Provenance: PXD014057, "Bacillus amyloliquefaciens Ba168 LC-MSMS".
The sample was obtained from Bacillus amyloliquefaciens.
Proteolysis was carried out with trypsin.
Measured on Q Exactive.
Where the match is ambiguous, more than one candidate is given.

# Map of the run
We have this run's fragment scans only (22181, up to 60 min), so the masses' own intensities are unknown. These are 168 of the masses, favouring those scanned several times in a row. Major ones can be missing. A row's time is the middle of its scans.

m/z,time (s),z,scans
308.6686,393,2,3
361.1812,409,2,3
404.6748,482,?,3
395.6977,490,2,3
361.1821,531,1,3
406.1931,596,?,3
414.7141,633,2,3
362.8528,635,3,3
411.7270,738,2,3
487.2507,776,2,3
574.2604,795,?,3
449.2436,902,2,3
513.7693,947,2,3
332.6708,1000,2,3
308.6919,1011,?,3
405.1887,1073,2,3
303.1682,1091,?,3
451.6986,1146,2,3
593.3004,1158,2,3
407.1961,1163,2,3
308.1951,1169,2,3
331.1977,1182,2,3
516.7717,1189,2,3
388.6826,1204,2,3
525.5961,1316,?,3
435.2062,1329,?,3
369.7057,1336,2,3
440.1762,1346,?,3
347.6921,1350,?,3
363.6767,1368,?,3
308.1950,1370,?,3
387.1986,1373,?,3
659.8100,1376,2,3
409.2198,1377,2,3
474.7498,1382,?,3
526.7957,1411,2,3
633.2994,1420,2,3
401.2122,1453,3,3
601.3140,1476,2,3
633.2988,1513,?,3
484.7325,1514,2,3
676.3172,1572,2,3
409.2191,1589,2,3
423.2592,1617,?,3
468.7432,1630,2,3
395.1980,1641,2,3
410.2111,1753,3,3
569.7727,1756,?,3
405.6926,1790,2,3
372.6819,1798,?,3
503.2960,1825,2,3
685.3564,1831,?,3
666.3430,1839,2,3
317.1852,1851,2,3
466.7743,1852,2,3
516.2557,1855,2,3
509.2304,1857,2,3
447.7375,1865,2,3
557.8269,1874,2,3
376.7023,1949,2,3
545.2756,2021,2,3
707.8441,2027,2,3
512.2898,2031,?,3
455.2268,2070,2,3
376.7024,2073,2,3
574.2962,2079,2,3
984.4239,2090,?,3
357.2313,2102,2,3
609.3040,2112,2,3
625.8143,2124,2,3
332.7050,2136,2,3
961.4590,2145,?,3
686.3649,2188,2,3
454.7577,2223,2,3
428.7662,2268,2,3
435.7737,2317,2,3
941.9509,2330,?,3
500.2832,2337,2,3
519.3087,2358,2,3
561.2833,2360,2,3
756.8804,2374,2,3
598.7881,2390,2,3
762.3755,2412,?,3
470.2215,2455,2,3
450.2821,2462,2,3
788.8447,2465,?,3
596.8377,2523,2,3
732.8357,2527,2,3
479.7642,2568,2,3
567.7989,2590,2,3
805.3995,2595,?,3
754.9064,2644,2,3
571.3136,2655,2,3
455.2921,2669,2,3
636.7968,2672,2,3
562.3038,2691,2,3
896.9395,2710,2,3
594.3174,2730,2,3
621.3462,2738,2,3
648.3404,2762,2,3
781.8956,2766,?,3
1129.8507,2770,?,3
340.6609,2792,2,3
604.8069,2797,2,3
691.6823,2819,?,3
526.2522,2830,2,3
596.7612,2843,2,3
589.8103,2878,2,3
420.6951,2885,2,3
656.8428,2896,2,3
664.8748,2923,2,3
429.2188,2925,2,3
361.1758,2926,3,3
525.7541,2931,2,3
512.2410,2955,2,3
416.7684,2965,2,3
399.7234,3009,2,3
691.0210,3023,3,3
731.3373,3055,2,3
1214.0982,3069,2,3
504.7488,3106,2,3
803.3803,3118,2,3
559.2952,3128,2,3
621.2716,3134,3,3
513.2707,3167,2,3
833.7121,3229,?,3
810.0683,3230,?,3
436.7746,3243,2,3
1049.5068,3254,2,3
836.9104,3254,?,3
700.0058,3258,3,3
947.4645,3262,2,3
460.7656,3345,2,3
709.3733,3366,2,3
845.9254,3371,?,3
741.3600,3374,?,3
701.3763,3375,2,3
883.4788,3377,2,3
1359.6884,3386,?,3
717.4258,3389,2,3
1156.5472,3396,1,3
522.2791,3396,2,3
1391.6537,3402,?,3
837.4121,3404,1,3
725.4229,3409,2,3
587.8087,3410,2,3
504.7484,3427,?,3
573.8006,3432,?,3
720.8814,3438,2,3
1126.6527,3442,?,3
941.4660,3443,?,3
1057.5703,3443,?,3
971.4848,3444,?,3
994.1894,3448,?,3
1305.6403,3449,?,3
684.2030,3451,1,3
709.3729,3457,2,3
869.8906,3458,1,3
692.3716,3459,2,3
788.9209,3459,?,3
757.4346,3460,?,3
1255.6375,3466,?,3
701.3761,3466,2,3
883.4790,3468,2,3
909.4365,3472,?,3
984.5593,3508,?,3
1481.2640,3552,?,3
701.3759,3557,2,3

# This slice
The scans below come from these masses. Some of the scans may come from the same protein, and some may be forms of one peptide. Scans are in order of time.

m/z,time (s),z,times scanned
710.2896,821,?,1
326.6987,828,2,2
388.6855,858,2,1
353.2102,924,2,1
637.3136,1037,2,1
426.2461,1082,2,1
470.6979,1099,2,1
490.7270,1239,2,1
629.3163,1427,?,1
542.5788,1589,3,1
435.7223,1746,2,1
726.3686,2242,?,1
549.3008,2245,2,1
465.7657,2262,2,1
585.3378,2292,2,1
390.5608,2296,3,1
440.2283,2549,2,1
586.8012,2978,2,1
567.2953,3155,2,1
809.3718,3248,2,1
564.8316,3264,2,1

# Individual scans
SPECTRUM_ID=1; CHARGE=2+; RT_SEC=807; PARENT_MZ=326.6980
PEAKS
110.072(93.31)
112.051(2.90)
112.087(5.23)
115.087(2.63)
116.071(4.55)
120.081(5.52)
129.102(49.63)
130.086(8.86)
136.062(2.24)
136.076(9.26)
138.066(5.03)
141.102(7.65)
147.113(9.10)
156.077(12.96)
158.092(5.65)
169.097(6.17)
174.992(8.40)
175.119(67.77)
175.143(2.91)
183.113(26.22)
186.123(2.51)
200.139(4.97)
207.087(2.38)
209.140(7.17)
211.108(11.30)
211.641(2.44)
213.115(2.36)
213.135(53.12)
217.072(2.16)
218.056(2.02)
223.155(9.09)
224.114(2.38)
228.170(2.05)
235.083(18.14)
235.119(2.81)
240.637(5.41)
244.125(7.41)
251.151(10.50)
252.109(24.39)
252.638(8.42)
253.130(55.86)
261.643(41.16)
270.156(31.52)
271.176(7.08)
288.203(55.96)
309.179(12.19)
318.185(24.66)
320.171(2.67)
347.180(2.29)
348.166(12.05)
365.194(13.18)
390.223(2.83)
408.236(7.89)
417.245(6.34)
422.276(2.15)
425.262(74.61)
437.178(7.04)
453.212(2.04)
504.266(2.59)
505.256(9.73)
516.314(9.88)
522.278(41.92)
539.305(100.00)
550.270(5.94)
Ion assignments: none made
First choice: no peptide assigned

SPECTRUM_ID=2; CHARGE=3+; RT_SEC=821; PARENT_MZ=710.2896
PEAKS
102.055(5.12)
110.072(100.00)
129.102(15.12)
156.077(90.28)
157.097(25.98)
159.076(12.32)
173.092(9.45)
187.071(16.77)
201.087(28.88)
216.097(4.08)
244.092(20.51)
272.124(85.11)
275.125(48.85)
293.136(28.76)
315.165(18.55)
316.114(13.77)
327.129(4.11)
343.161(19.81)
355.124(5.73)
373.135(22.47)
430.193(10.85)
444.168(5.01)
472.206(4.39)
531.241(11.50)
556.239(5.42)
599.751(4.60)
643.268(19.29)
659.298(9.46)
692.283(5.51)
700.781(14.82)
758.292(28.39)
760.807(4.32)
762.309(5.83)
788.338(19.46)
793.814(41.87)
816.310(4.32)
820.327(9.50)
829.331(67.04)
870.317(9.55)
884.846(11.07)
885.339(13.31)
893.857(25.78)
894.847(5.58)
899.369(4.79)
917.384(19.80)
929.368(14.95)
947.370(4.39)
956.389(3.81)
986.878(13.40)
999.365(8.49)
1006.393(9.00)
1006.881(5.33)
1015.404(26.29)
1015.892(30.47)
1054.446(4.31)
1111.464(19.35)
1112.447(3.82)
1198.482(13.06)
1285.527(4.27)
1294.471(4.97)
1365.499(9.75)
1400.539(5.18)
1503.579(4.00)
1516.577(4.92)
Ion assignments: 102.055: imm(E); 110.072: imm(H); 129.102: a(2)+; 156.077: y(1)+; 157.097: b(2)+; 159.076: internal DA-CO; 173.092: internal AE-CO; 187.071: internal DA; 201.087: internal AE; 244.092: internal GDA; 272.124: b(3)+; 275.125: y(2)-H2O+; 293.136: y(2)+; 315.165: a(4)+; 316.114: internal DAE; 343.161: b(4)+; 373.135: internal GDAE; 430.193: y(3)+; 472.206: b(5)+; 531.241: y(4)+; 556.239: y(9)++; 599.751: y(10)++; 643.268: y(11)++; 659.298: y(5)+; 700.781: y(12)++; 758.292: y(13)++; 788.338: y(6)+; 793.814: y(14)++; 820.327: y(15)-H2O++; 829.331: y(15)++; 884.846: y(16)-H2O++; 885.339: y(16)-NH3++; 893.857: y(16)++; 899.369: y(7)-H2O+; 917.384: y(7)+; 929.368: y(17)++; 986.878: y(18)++; 1006.393: y(19)-H2O++; 1006.881: y(19)-NH3++; 1015.404: y(19)++; 1054.446: y(8)+; 1111.464: y(9)+; 1198.482: y(10)+; 1285.527: y(11)+; 1400.539: y(12)+
First choice: VGDAEAADDSSGHEEQTHHH [99%]

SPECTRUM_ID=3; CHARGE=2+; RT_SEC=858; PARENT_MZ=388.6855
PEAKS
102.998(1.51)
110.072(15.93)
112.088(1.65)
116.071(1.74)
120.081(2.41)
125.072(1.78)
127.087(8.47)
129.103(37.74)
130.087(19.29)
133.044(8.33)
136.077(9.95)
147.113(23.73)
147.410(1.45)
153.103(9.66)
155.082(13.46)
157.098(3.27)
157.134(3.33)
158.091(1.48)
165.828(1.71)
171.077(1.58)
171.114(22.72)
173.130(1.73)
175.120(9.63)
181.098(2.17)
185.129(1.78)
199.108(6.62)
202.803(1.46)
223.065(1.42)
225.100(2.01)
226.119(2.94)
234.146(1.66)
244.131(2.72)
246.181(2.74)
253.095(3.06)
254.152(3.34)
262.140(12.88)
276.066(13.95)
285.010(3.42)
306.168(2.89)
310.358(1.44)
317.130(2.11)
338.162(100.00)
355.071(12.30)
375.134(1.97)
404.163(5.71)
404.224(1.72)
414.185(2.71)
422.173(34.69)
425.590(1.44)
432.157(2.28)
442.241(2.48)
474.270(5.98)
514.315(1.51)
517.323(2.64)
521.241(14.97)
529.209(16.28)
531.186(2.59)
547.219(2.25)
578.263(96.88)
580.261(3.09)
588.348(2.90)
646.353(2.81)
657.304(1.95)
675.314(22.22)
Ion assignments: 127.087: internal PG-CO; 129.103: y(1)-H2O+; 130.087: y(1)-NH3+; 133.044: imm(C(cam)); 147.113: y(1)+; 155.082: internal PG; 157.098: internal GV; 171.114: a(2)+; 181.098: b(2)-H2O+; 199.108: b(2)+; 244.131: y(2)-H2O+; 254.152: internal PGV; 262.140: y(2)+; 276.066: internal C(+57.02)D; 317.130: internal GVC(+57.02); 338.162: y(6)++; 375.134: internal VC(+57.02)D; 404.163: y(3)-H2O+; 414.185: internal PGVC(+57.02); 422.173: y(3)+; 432.157: internal GVC(+57.02)D; 521.241: y(4)+; 529.209: internal PGVC(+57.02)D; 578.263: y(5)+; 657.304: y(6)-H2O+; 675.314: y(6)+
First choice: TPGVC(+57.02)DK [98%]

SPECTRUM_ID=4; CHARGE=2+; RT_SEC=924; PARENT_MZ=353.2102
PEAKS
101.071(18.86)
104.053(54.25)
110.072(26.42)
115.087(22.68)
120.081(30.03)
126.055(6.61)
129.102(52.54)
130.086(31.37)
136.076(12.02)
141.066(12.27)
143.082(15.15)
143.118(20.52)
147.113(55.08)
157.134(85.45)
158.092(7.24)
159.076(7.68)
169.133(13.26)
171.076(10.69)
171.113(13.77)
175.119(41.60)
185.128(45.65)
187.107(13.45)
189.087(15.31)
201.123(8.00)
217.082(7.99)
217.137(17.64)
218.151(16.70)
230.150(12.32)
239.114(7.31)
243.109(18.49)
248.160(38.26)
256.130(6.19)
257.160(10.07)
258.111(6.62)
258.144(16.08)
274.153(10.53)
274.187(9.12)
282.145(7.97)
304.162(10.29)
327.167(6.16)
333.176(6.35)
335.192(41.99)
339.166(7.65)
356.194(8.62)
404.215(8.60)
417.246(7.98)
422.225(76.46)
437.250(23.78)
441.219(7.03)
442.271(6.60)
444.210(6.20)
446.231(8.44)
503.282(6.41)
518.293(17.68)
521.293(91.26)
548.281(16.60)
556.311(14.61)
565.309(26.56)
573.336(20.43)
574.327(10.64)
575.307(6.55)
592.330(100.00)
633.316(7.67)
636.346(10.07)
Ion assignments: 129.102: y(1)-H2O+; 130.086: y(1)-NH3+; 143.118: internal AV-CO; 147.113: y(1)+; 157.134: a(2)+; 171.076: internal ST-H2O; 171.113: internal AV; 185.128: b(2)+; 187.107: internal VS; 189.087: internal ST; 230.150: y(2)-H2O+; 248.160: y(2)+; 258.144: internal AVS; 335.192: y(3)+; 404.215: y(4)-H2O+; 422.225: y(4)+; 503.282: y(5)-H2O+; 521.293: y(5)+; 575.307: y(6)-NH3+; 592.330: y(6)+
First choice: LAVSSTK [99%]

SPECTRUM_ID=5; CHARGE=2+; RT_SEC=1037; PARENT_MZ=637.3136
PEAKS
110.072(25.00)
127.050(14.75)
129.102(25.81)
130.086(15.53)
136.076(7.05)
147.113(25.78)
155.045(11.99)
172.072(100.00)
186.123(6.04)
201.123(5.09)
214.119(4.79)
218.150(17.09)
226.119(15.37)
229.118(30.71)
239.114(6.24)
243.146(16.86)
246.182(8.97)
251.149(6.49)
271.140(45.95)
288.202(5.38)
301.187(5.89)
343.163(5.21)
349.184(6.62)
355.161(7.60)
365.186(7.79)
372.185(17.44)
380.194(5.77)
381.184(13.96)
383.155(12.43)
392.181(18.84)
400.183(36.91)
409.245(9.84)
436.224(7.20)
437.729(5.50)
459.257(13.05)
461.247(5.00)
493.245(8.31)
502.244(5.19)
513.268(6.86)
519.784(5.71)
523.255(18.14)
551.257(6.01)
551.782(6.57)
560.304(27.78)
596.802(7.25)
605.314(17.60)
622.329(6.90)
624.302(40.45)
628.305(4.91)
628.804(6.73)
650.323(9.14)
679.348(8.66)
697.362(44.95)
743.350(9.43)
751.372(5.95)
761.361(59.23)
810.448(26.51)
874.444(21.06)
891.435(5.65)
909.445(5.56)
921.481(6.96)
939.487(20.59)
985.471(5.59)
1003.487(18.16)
Ion assignments: 110.072: imm(H); 129.102: y(1)-H2O+; 130.086: y(1)-NH3+; 147.113: y(1)+; 155.045: b(2)-NH3+; 172.072: b(2)+; 186.123: internal NV-CO; 201.123: y(2)-NH3+; 214.119: internal NV; 218.150: y(2)+; 229.118: internal VE; 239.114: internal HT; 243.146: a(3)+; 251.149: internal IH; 271.140: b(3)+; 301.187: y(3)-CH4SO+; 343.163: internal NVE; 349.184: y(7)-CH4SO++; 365.186: y(3)+; 372.185: a(4)+; 380.194: internal EIH; 381.184: y(7)++; 383.155: b(4)-NH3+; 400.183: b(4)+; 436.224: y(4)+; 437.729: y(8)++; 459.257: y(5)-CH4SO+; 493.245: y(9)-H2O++; 502.244: y(9)++; 513.268: b(5)+; 519.784: y(10)-CH4SO++; 523.255: y(5)+; 551.782: y(10)++; 560.304: y(6)-CH4SO+; 605.314: precursor-CH4SO++; 622.329: a(6)+; 624.302: y(6)+; 628.305: precursor-H2O++; 628.804: precursor-NH3++; 650.323: b(6)+; 697.362: y(7)-CH4SO+; 743.350: y(7)-H2O+; 751.372: b(7)+; 761.361: y(7)+; 810.448: y(8)-CH4SO+; 874.444: y(8)+; 891.435: b(9)-H2O+; 909.445: b(9)+; 939.487: y(9)-CH4SO+; 985.471: y(9)-H2O+; 1003.487: y(9)+
First choice: GNVEIHTSAM(+15.99)AK [99%]

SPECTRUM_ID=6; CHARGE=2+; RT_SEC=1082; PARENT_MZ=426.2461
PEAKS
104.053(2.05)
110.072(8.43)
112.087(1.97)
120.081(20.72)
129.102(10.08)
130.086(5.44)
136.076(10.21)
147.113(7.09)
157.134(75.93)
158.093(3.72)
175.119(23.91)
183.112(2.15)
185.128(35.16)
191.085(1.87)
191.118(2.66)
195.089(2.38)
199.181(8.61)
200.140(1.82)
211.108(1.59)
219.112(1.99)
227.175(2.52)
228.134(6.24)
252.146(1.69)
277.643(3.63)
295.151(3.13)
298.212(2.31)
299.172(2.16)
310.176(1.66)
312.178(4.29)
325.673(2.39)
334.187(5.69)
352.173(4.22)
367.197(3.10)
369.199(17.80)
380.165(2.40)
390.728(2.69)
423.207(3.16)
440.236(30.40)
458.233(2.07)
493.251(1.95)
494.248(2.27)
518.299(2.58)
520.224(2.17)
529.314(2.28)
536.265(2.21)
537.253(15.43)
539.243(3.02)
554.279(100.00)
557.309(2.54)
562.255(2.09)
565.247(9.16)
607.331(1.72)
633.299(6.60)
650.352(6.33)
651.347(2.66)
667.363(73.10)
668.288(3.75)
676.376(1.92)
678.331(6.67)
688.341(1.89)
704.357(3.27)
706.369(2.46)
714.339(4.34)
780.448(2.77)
Ion assignments: 110.072: imm(H); 112.087: imm(R-NH3); 157.134: a(2)+; 158.093: y(1)-NH3+; 175.119: y(1)+; 185.128: b(2)+; 195.089: internal GH; 199.181: internal LI-CO; 200.140: internal IN-CO; 227.175: internal LI; 228.134: internal IN; 277.643: y(5)++; 295.151: y(2)-NH3+; 298.212: b(3)+; 299.172: internal INA; 312.178: y(2)+; 325.673: y(6)-NH3++; 334.187: y(6)++; 352.173: y(3)-NH3+; 369.199: y(3)+; 380.165: internal NAGH; 390.728: y(7)++; 423.207: y(4)-NH3+; 440.236: y(4)+; 537.253: y(5)-NH3+; 554.279: y(5)+; 667.363: y(6)+; 780.448: y(7)+
First choice: ALINAGHR [99%]

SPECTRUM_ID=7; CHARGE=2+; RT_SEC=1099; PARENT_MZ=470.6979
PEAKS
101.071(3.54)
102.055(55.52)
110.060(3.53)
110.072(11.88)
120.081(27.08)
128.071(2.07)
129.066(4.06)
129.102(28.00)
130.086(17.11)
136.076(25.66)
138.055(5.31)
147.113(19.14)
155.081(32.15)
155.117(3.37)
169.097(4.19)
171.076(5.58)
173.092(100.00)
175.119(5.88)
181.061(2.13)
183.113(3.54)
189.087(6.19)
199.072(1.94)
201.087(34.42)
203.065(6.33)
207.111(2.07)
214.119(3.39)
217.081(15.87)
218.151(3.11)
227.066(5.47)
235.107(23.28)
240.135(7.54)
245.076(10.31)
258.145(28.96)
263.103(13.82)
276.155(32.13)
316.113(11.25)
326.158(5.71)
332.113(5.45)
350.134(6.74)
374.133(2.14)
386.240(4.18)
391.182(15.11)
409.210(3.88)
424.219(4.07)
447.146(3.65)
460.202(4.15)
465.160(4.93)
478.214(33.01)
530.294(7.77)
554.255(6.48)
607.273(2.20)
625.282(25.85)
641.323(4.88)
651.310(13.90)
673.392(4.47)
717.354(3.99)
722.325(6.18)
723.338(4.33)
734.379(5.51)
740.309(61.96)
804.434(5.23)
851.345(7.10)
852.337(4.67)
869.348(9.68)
Ion assignments: 102.055: imm(E); 120.081: imm(F); 129.102: y(1)-H2O+; 130.086: y(1)-NH3+; 147.113: y(1)+; 173.092: a(2)+; 201.087: b(2)+; 203.065: internal SD; 207.111: internal FS-CO; 217.081: internal ED-CO; 227.066: internal ED-H2O; 235.107: internal FS; 245.076: internal ED; 258.145: y(2)-H2O+; 263.103: internal DF; 276.155: y(2)+; 316.113: b(3)+; 350.134: internal DFS; 391.182: y(3)+; 460.202: y(4)-H2O+; 465.160: internal DFSD; 478.214: y(4)+; 607.273: y(5)-H2O+; 625.282: y(5)+; 740.309: y(6)+; 851.345: y(7)-H2O+; 869.348: y(7)+
First choice: AEDFSDEK [99%]

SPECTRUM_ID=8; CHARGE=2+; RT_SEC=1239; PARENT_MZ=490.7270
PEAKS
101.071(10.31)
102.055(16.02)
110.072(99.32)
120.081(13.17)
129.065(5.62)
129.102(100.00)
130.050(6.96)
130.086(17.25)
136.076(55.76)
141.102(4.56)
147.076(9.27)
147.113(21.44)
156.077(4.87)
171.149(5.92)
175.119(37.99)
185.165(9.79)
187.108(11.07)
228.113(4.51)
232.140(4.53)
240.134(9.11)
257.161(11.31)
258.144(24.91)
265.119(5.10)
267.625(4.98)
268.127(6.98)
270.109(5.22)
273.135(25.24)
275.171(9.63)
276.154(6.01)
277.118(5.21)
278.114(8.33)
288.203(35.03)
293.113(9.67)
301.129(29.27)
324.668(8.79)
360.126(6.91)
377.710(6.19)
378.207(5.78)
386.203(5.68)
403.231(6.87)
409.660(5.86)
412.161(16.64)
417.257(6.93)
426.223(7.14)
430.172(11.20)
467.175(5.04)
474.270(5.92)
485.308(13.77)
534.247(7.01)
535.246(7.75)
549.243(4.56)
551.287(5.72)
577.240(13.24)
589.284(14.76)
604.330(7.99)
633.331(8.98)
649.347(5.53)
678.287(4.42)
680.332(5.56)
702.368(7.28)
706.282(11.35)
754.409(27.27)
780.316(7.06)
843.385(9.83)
Ion assignments: 101.071: imm(Q); 102.055: imm(E); 110.072: imm(H); 120.081: imm(F); 129.102: y(1)-H2O+; 130.086: y(1)-NH3+; 136.076: imm(Y); 147.113: y(1)+; 257.161: y(2)-H2O+; 258.144: y(2)-NH3+; 265.119: internal YE-CO; 273.135: a(2)+; 275.171: y(2)+; 277.118: internal EF; 293.113: internal YE; 301.129: b(2)+; 386.203: y(3)-H2O+; 412.161: b(3)-H2O+; 430.172: b(3)+; 549.243: a(4)+; 551.287: y(4)+; 577.240: b(4)+; 678.287: a(5)+; 680.332: y(5)+; 706.282: b(5)+; 843.385: y(6)+
First choice: HYEFEQK [99%]

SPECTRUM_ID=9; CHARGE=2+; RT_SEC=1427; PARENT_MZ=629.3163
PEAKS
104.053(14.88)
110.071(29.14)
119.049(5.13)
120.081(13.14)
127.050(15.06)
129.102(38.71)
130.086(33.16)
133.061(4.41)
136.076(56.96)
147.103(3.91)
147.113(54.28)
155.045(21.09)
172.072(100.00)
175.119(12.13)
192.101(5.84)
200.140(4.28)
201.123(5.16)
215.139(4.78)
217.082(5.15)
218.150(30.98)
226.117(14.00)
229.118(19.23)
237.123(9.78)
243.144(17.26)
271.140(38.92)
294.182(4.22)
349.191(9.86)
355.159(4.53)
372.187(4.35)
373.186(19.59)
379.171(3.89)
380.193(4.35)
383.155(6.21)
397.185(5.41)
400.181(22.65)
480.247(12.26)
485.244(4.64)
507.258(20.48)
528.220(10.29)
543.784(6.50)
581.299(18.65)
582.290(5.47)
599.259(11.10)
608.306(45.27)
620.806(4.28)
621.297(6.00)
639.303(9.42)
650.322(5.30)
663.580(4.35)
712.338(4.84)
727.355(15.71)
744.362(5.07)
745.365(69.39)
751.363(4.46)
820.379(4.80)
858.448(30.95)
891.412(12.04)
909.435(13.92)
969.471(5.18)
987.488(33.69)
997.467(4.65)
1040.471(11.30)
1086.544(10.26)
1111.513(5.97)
Relative to scan 5, this peptide measures about 15.99 Da lighter. The peaks in common include that scan's b(2)+, b(3)+, b(4)+, b(6)+, b(7)+, b(9)+, y(1)+ and y(2)+. Moved by the same mass, divided by the ion's charge: scan 5's y(3)+ to 349.191, y(5)+ to 507.258, y(6)+ to 608.306, y(7)+ to 745.365, y(7)++ to 373.186.
Ion assignments: 104.053: imm(M); 110.071: imm(H); 129.102: y(1)-H2O+; 130.086: y(1)-NH3+; 147.113: y(1)+; 155.045: b(2)-NH3+; 172.072: b(2)+; 200.140: y(2)-H2O+; 201.123: y(2)-NH3+; 218.150: y(2)+; 229.118: internal VE; 243.144: a(3)+; 271.140: b(3)+; 349.191: y(3)+; 372.187: a(4)+; 373.186: y(7)++; 380.193: internal EIH; 383.155: b(4)-NH3+; 397.185: internal HTSA; 400.181: b(4)+; 485.244: y(9)-H2O++; 507.258: y(5)+; 543.784: y(10)++; 608.306: y(6)+; 620.806: precursor-NH3++; 650.322: b(6)+; 727.355: y(7)-H2O+; 745.365: y(7)+; 751.363: b(7)+; 858.448: y(8)+; 909.435: b(9)+; 969.471: y(9)-H2O+; 987.488: y(9)+; 1040.471: b(10)+; 1086.544: y(10)+; 1111.513: b(11)+
First choice: GNVEIHTSAMAK [99%]

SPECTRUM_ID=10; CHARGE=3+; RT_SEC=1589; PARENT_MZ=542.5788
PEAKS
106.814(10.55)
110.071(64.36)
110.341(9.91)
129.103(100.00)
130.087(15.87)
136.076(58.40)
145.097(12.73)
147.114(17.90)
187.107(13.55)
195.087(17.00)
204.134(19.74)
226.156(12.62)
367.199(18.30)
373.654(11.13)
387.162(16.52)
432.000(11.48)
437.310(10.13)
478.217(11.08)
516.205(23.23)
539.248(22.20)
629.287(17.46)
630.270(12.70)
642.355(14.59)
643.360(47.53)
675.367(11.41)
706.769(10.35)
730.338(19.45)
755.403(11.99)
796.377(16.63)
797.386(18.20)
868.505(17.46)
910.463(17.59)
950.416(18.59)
Ion assignments: 110.071: imm(H); 129.103: y(1)-H2O+; 130.087: y(1)-NH3+; 136.076: imm(Y); 147.114: y(1)+; 187.107: y(2)-NH3+; 195.087: internal GH; 204.134: y(2)+; 367.199: y(3)+; 387.162: b(3)+; 516.205: b(4)+; 539.248: y(5)+; 629.287: b(5)+; 630.270: b(11)++; 730.338: b(6)+; 950.416: b(8)+
First choice: RDDELTYGHGDYGK [99%]

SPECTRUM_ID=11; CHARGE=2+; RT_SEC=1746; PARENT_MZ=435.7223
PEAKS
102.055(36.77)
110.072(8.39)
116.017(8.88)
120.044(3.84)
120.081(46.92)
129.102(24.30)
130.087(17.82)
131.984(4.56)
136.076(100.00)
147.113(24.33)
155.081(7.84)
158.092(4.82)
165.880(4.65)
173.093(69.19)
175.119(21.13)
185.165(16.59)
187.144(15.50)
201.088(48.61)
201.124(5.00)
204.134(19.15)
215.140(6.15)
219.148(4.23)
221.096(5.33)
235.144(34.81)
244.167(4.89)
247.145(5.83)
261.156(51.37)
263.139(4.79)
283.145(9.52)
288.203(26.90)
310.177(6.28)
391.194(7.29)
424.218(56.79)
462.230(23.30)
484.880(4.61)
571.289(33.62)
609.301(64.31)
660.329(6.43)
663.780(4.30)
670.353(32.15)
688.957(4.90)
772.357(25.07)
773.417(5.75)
Ion assignments: 102.055: imm(E); 120.081: imm(F); 129.102: y(1)-H2O+; 130.087: y(1)-NH3+; 136.076: imm(Y); 147.113: y(1)+; 173.093: a(2)+; 201.088: b(2)+; 204.134: y(2)+; 219.148: internal VF-CO; 247.145: internal VF; 261.156: y(3)+; 391.194: y(7)-H2O++; 424.218: y(4)+; 571.289: y(5)+; 670.353: y(6)+
First choice: AEVFYGGK [99%]

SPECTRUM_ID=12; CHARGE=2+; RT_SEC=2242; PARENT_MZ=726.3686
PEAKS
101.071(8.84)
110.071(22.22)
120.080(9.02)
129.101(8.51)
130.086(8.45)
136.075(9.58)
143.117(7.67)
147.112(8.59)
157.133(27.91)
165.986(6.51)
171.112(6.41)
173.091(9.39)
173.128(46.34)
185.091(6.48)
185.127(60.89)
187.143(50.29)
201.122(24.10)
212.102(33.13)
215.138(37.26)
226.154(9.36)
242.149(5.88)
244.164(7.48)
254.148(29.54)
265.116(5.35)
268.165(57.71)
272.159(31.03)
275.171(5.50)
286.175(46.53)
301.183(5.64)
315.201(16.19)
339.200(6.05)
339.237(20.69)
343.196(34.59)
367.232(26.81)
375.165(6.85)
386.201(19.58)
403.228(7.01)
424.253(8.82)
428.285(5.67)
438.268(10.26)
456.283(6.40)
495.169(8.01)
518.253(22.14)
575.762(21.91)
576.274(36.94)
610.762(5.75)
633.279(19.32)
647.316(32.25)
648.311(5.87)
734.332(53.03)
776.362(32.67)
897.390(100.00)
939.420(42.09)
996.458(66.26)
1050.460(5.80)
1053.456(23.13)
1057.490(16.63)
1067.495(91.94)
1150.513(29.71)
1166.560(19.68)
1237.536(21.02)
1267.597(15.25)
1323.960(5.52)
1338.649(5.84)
Ion assignments: 101.071: imm(Q); 129.101: y(1)-H2O+; 130.086: y(1)-NH3+; 136.075: imm(Y); 143.117: internal VA-CO; 147.112: y(1)+; 157.133: a(2)+; 171.112: internal VA; 173.091: internal AT; 173.128: internal TV-CO; 185.127: b(2)+; 201.122: internal TV; 254.148: internal ATV-H2O; 265.116: internal YT; 268.165: b(3)-H2O+; 272.159: internal ATV; 275.171: y(2)+; 286.175: b(3)+; 343.196: internal ATVA; 367.232: b(4)-H2O+; 386.201: y(3)-NH3+; 403.228: y(3)+; 428.285: a(5)+; 438.268: b(5)-H2O+; 456.283: b(5)+; 495.169: internal YTDD; 518.253: y(4)+; 633.279: y(5)+; 734.332: y(6)+; 897.390: y(7)+; 996.458: y(8)+; 1050.460: y(9)-NH3+; 1067.495: y(9)+; 1166.560: y(10)+; 1267.597: y(11)+; 1338.649: y(12)+
First choice: IATVAVYTDDQQK [90%]
Probably mixed in: TLSPNYEAGSMGPK/2 at m/z 726.34, with 215.138: b(2)+; 244.164: y(2)+; 301.183: y(3)+; 647.316: y(7)+; 776.362: y(8)+; 939.420: y(9)+; 1053.456: y(10)+; 1150.513: y(11)+

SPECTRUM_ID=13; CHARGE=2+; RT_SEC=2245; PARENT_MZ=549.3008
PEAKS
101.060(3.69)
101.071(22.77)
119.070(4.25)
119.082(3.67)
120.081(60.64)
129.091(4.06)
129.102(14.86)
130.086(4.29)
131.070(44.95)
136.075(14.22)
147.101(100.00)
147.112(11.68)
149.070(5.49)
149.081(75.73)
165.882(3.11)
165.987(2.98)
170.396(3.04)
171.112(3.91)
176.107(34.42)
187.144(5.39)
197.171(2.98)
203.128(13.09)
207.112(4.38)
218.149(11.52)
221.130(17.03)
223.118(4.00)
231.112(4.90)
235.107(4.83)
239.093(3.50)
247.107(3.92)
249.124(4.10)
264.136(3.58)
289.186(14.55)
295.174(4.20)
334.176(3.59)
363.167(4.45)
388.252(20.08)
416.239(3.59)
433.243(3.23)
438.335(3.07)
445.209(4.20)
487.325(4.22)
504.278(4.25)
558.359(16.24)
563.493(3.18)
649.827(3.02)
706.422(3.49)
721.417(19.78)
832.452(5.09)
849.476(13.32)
Ion assignments: 101.071: imm(Q); 120.081: imm(F); 129.102: y(1)-H2O+; 130.086: y(1)-NH3+; 136.075: imm(Y); 147.112: y(1)+; 218.149: y(2)+; 221.130: a(2)+; 231.112: b(2)-H2O+; 249.124: b(2)+; 289.186: y(3)+; 334.176: internal YAV; 363.167: internal QYA; 388.252: y(4)+; 433.243: internal YAVV; 487.325: y(5)+; 558.359: y(6)+; 721.417: y(7)+; 832.452: y(8)-NH3+; 849.476: y(8)+
First choice: FTQYAVVAAK [99%]

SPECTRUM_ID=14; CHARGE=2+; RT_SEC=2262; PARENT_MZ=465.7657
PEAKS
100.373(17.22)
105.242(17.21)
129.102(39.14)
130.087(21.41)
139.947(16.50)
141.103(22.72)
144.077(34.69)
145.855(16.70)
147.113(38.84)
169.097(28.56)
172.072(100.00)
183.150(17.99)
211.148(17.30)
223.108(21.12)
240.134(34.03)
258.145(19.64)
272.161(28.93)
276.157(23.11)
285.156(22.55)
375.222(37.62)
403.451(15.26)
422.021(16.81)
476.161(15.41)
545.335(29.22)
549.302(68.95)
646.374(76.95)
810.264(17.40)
Ion assignments: 129.102: y(1)-H2O+; 130.087: y(1)-NH3+; 144.077: a(2)+; 147.113: y(1)+; 172.072: b(2)+; 258.145: y(2)-H2O+; 272.161: internal GLT; 276.157: y(2)+; 285.156: b(3)+; 375.222: y(3)+; 545.335: y(5)+; 646.374: y(6)+
First choice: NGLTGIVEK [99%]

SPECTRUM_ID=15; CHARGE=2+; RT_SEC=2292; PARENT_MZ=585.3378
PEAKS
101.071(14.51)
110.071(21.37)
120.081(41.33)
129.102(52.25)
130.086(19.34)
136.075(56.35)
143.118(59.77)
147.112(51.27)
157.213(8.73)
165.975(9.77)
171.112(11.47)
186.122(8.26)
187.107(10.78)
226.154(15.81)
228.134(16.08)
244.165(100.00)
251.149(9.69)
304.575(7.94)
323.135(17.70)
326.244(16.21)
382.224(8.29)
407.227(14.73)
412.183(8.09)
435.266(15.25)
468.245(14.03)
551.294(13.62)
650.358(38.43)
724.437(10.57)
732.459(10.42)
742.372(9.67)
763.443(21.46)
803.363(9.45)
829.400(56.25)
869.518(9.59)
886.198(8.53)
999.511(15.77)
Ion assignments: 101.071: a(2)+; 110.071: imm(H); 129.102: y(1)-H2O+; 130.086: y(1)-NH3+; 136.075: imm(Y); 147.112: y(1)+; 226.154: y(2)-H2O+; 244.165: y(2)+; 251.149: internal HL; 326.244: internal LVI; 382.224: b(8)++; 407.227: y(3)+; 435.266: y(7)++; 551.294: b(6)+; 650.358: b(7)+; 732.459: y(6)+; 763.443: b(8)+; 869.518: y(7)+
First choice: GAATHLVIYPK [99%]

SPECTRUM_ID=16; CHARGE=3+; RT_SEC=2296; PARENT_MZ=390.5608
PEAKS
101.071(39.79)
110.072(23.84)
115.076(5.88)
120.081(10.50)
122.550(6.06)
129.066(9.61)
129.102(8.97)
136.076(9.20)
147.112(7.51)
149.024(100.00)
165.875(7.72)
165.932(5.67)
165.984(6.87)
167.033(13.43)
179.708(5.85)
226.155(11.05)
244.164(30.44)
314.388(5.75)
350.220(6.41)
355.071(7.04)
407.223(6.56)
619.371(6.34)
The same neutral mass as scan 15, in a different charge state and at about the same time. The peaks in common include that scan's y(1)+, y(2)+ and y(3)+.
Ion assignments: 101.071: a(2)+; 110.072: imm(H); 129.066: b(2)+; 129.102: y(1)-H2O+; 136.076: imm(Y); 147.112: y(1)+; 226.155: y(2)-H2O+; 244.164: y(2)+; 350.220: internal HLV; 407.223: y(3)+; 619.371: y(5)+
First choice: GAATHLVIYPK [99%]

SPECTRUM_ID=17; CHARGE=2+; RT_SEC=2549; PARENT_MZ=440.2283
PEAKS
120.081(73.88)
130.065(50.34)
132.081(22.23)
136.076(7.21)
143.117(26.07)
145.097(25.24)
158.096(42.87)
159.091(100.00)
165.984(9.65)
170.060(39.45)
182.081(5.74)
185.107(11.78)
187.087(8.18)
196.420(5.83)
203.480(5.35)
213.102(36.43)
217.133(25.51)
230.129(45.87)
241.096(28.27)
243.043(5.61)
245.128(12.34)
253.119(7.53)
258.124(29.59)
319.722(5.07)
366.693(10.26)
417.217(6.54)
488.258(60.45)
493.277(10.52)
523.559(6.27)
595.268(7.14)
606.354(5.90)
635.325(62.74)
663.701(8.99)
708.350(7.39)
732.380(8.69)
Ion assignments: 120.081: imm(F); 217.133: a(2)+; 245.128: b(2)+; 366.693: y(7)++; 417.217: y(4)+; 488.258: y(5)+; 635.325: y(6)+; 732.380: y(7)+
First choice: FPFAANGR [99%]

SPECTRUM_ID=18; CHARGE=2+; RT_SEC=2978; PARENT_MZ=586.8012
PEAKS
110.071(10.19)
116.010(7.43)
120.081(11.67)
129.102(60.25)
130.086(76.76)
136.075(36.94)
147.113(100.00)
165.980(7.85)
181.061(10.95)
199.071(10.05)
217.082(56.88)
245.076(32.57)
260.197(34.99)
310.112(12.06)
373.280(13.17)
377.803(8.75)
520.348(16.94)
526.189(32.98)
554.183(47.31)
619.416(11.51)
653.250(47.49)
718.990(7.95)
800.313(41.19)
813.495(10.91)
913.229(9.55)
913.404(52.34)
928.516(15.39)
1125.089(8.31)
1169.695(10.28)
Ion assignments: 110.071: imm(H); 120.081: imm(F); 129.102: y(1)-H2O+; 130.086: y(1)-NH3+; 147.113: y(1)+; 217.082: a(2)+; 245.076: b(2)+; 260.197: y(2)+; 310.112: internal DGH; 373.280: y(3)+; 520.348: y(4)+; 526.189: a(5)+; 554.183: b(5)+; 619.416: y(5)+; 653.250: b(6)+; 800.313: b(7)+; 813.495: y(7)+; 913.404: b(8)+; 928.516: y(8)+
First choice: DEDGHVFLLK [99%]

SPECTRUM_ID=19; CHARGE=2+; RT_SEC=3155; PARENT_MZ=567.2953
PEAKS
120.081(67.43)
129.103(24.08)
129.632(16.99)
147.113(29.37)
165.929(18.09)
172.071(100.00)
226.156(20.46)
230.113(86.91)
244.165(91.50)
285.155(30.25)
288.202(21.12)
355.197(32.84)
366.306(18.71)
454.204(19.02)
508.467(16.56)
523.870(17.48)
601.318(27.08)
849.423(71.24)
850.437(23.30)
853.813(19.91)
Ion assignments: 120.081: imm(F); 129.103: y(1)-H2O+; 147.113: y(1)+; 172.071: b(2)+; 226.156: y(2)-H2O+; 244.165: y(2)+; 285.155: b(3)+; 355.197: y(3)-H2O+; 601.318: y(5)+
First choice: NGITFLDEPK [99%]

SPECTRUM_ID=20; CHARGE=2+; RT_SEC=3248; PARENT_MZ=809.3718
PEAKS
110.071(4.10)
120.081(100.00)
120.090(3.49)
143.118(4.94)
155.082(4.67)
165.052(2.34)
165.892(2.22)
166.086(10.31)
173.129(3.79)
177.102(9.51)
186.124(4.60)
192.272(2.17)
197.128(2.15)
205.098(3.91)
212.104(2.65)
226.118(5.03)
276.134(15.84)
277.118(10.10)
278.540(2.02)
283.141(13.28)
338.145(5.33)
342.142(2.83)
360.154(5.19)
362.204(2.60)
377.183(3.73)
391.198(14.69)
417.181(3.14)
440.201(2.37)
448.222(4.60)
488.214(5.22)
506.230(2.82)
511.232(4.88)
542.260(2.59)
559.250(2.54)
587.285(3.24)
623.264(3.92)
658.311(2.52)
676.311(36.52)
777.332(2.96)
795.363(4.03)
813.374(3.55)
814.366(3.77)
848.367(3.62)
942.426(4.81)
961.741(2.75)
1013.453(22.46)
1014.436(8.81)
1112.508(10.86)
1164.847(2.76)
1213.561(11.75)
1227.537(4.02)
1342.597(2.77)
Ion assignments: 110.071: imm(H); 120.081: imm(F); 155.082: internal GP; 166.086: y(1)+; 177.102: internal GF-CO; 205.098: internal GF; 212.104: internal GPG; 226.118: internal PGA; 276.134: b(3)+; 277.118: internal FE; 283.141: internal GPGA; 338.145: internal AEH; 391.198: y(4)+; 448.222: y(5)+; 488.214: b(5)-H2O+; 506.230: b(5)+; 511.232: b(10)-H2O++; 587.285: b(6)-H2O+; 658.311: b(7)-H2O+; 676.311: y(7)+; 813.374: y(8)+; 942.426: b(9)+; 1013.453: y(10)+; 1112.508: y(11)+; 1213.561: y(12)+; 1227.537: b(12)+; 1342.597: y(13)+
First choice: AGFETVAEHPMGPGAF [99%]

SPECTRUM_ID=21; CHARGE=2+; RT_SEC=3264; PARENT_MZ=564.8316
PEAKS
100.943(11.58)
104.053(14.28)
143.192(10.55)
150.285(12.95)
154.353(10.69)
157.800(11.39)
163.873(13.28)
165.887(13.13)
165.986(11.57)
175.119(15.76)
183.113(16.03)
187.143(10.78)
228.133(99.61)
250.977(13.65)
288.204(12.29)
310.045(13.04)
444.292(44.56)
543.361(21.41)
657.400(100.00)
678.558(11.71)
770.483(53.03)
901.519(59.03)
Ion assignments: 104.053: imm(M); 175.119: y(1)+; 228.133: b(2)+; 288.204: y(2)+; 444.292: y(4)+; 543.361: y(5)+; 657.400: y(6)+; 770.483: y(7)+; 901.519: y(8)+
First choice: LNMLNVGVIR [99%]

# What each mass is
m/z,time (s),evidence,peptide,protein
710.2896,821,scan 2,VGDAEAADDSSGHEEQTHHH,FixH family protein (A0AAP3YCD4)
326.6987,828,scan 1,unlabelled,-
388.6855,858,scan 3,TPGVC(+57.02)DK,adk
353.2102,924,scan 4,LAVSSTK,3-oxoacyl-[acyl-carrier-protein] synthase 2 (A0AAP7NA20)
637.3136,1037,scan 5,GNVEIHTSAM(+15.99)AK,Dihydrolipoyl dehydrogenase (A0AAP7NAB9)
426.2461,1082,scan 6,ALINAGHR,Dihydrolipoyl dehydrogenase (A0AAP7NAB9)
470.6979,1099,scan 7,AEDFSDEK,UPF0435 protein PV946_19610 (A0A9Q3QKL1)
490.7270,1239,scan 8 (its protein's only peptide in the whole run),HYEFEQK,Nucleotidyltransferase-like protein (A0AAP4DK31) (rests on one peptide)
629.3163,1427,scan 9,GNVEIHTSAMAK,Dihydrolipoyl dehydrogenase (A0AAP7NAB9)
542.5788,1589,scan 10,RDDELTYGHGDYGK,GTP-binding protein (A0AAP7N9M4)
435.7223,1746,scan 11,AEVFYGGK,FixH family protein (A0AAP3YCD4)
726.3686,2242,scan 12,IATVAVYTDDQQK,VOC family protein (A0AAP4DJY0)
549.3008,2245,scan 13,FTQYAVVAAK,3-oxoacyl-[acyl-carrier-protein] synthase 2 (A0AAP7NA20)
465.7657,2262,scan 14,NGLTGIVEK,YkvS family protein (A0A9Q3LGE0)
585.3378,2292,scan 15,GAATHLVIYPK,VOC family protein (A0AAP4DJY0)
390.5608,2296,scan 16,GAATHLVIYPK,VOC family protein (A0AAP4DJY0)
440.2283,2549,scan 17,FPFAANGR,Dihydrolipoyl dehydrogenase (A0AAP7NAB9)
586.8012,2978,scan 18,DEDGHVFLLK,VOC family protein (A0AAP4DJY0)
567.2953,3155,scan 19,NGITFLDEPK,VOC family protein (A0AAP4DJY0)
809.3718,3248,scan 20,AGFETVAEHPMGPGAF,VOC family protein (A0AAP4DJY0)
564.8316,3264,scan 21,LNMLNVGVIR,UPF0435 protein PV946_19610 (A0A9Q3QKL1)

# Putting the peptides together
- Scans 2 and 11: 2 peptides of FixH family protein (PV946_04860, A0AAP3YCD4). These scans cover residues 55-62 and 128-147 of its 147 residues.
- Scans 4 and 13: 2 peptides of 3-oxoacyl-[acyl-carrier-protein] synthase 2 (BKP66_04070, A0AAP7NA20). These scans cover residues 74-83 and 329-335 of its 412 residues.
- Scans 5, 6, 9 and 17: 3 peptides of Dihydrolipoyl dehydrogenase (BKP66_02160, A0AAP7NAB9). These scans cover residues 57-64, 231-242 and 381-388 of its 470 residues.
- Scans 7 and 21: 2 peptides of UPF0435 protein PV946_19610 (PV946_19610, A0A9Q3QKL1). These scans cover residues 20-37 of its 71 residues.
- Scans 12, 15, 16, 18, 19 and 20: 5 peptides of VOC family protein (PV946_19225, A0AAP4DJY0). These scans cover residues 5-17, 26-41, 49-59, 89-98 and 110-119 of its 120 residues.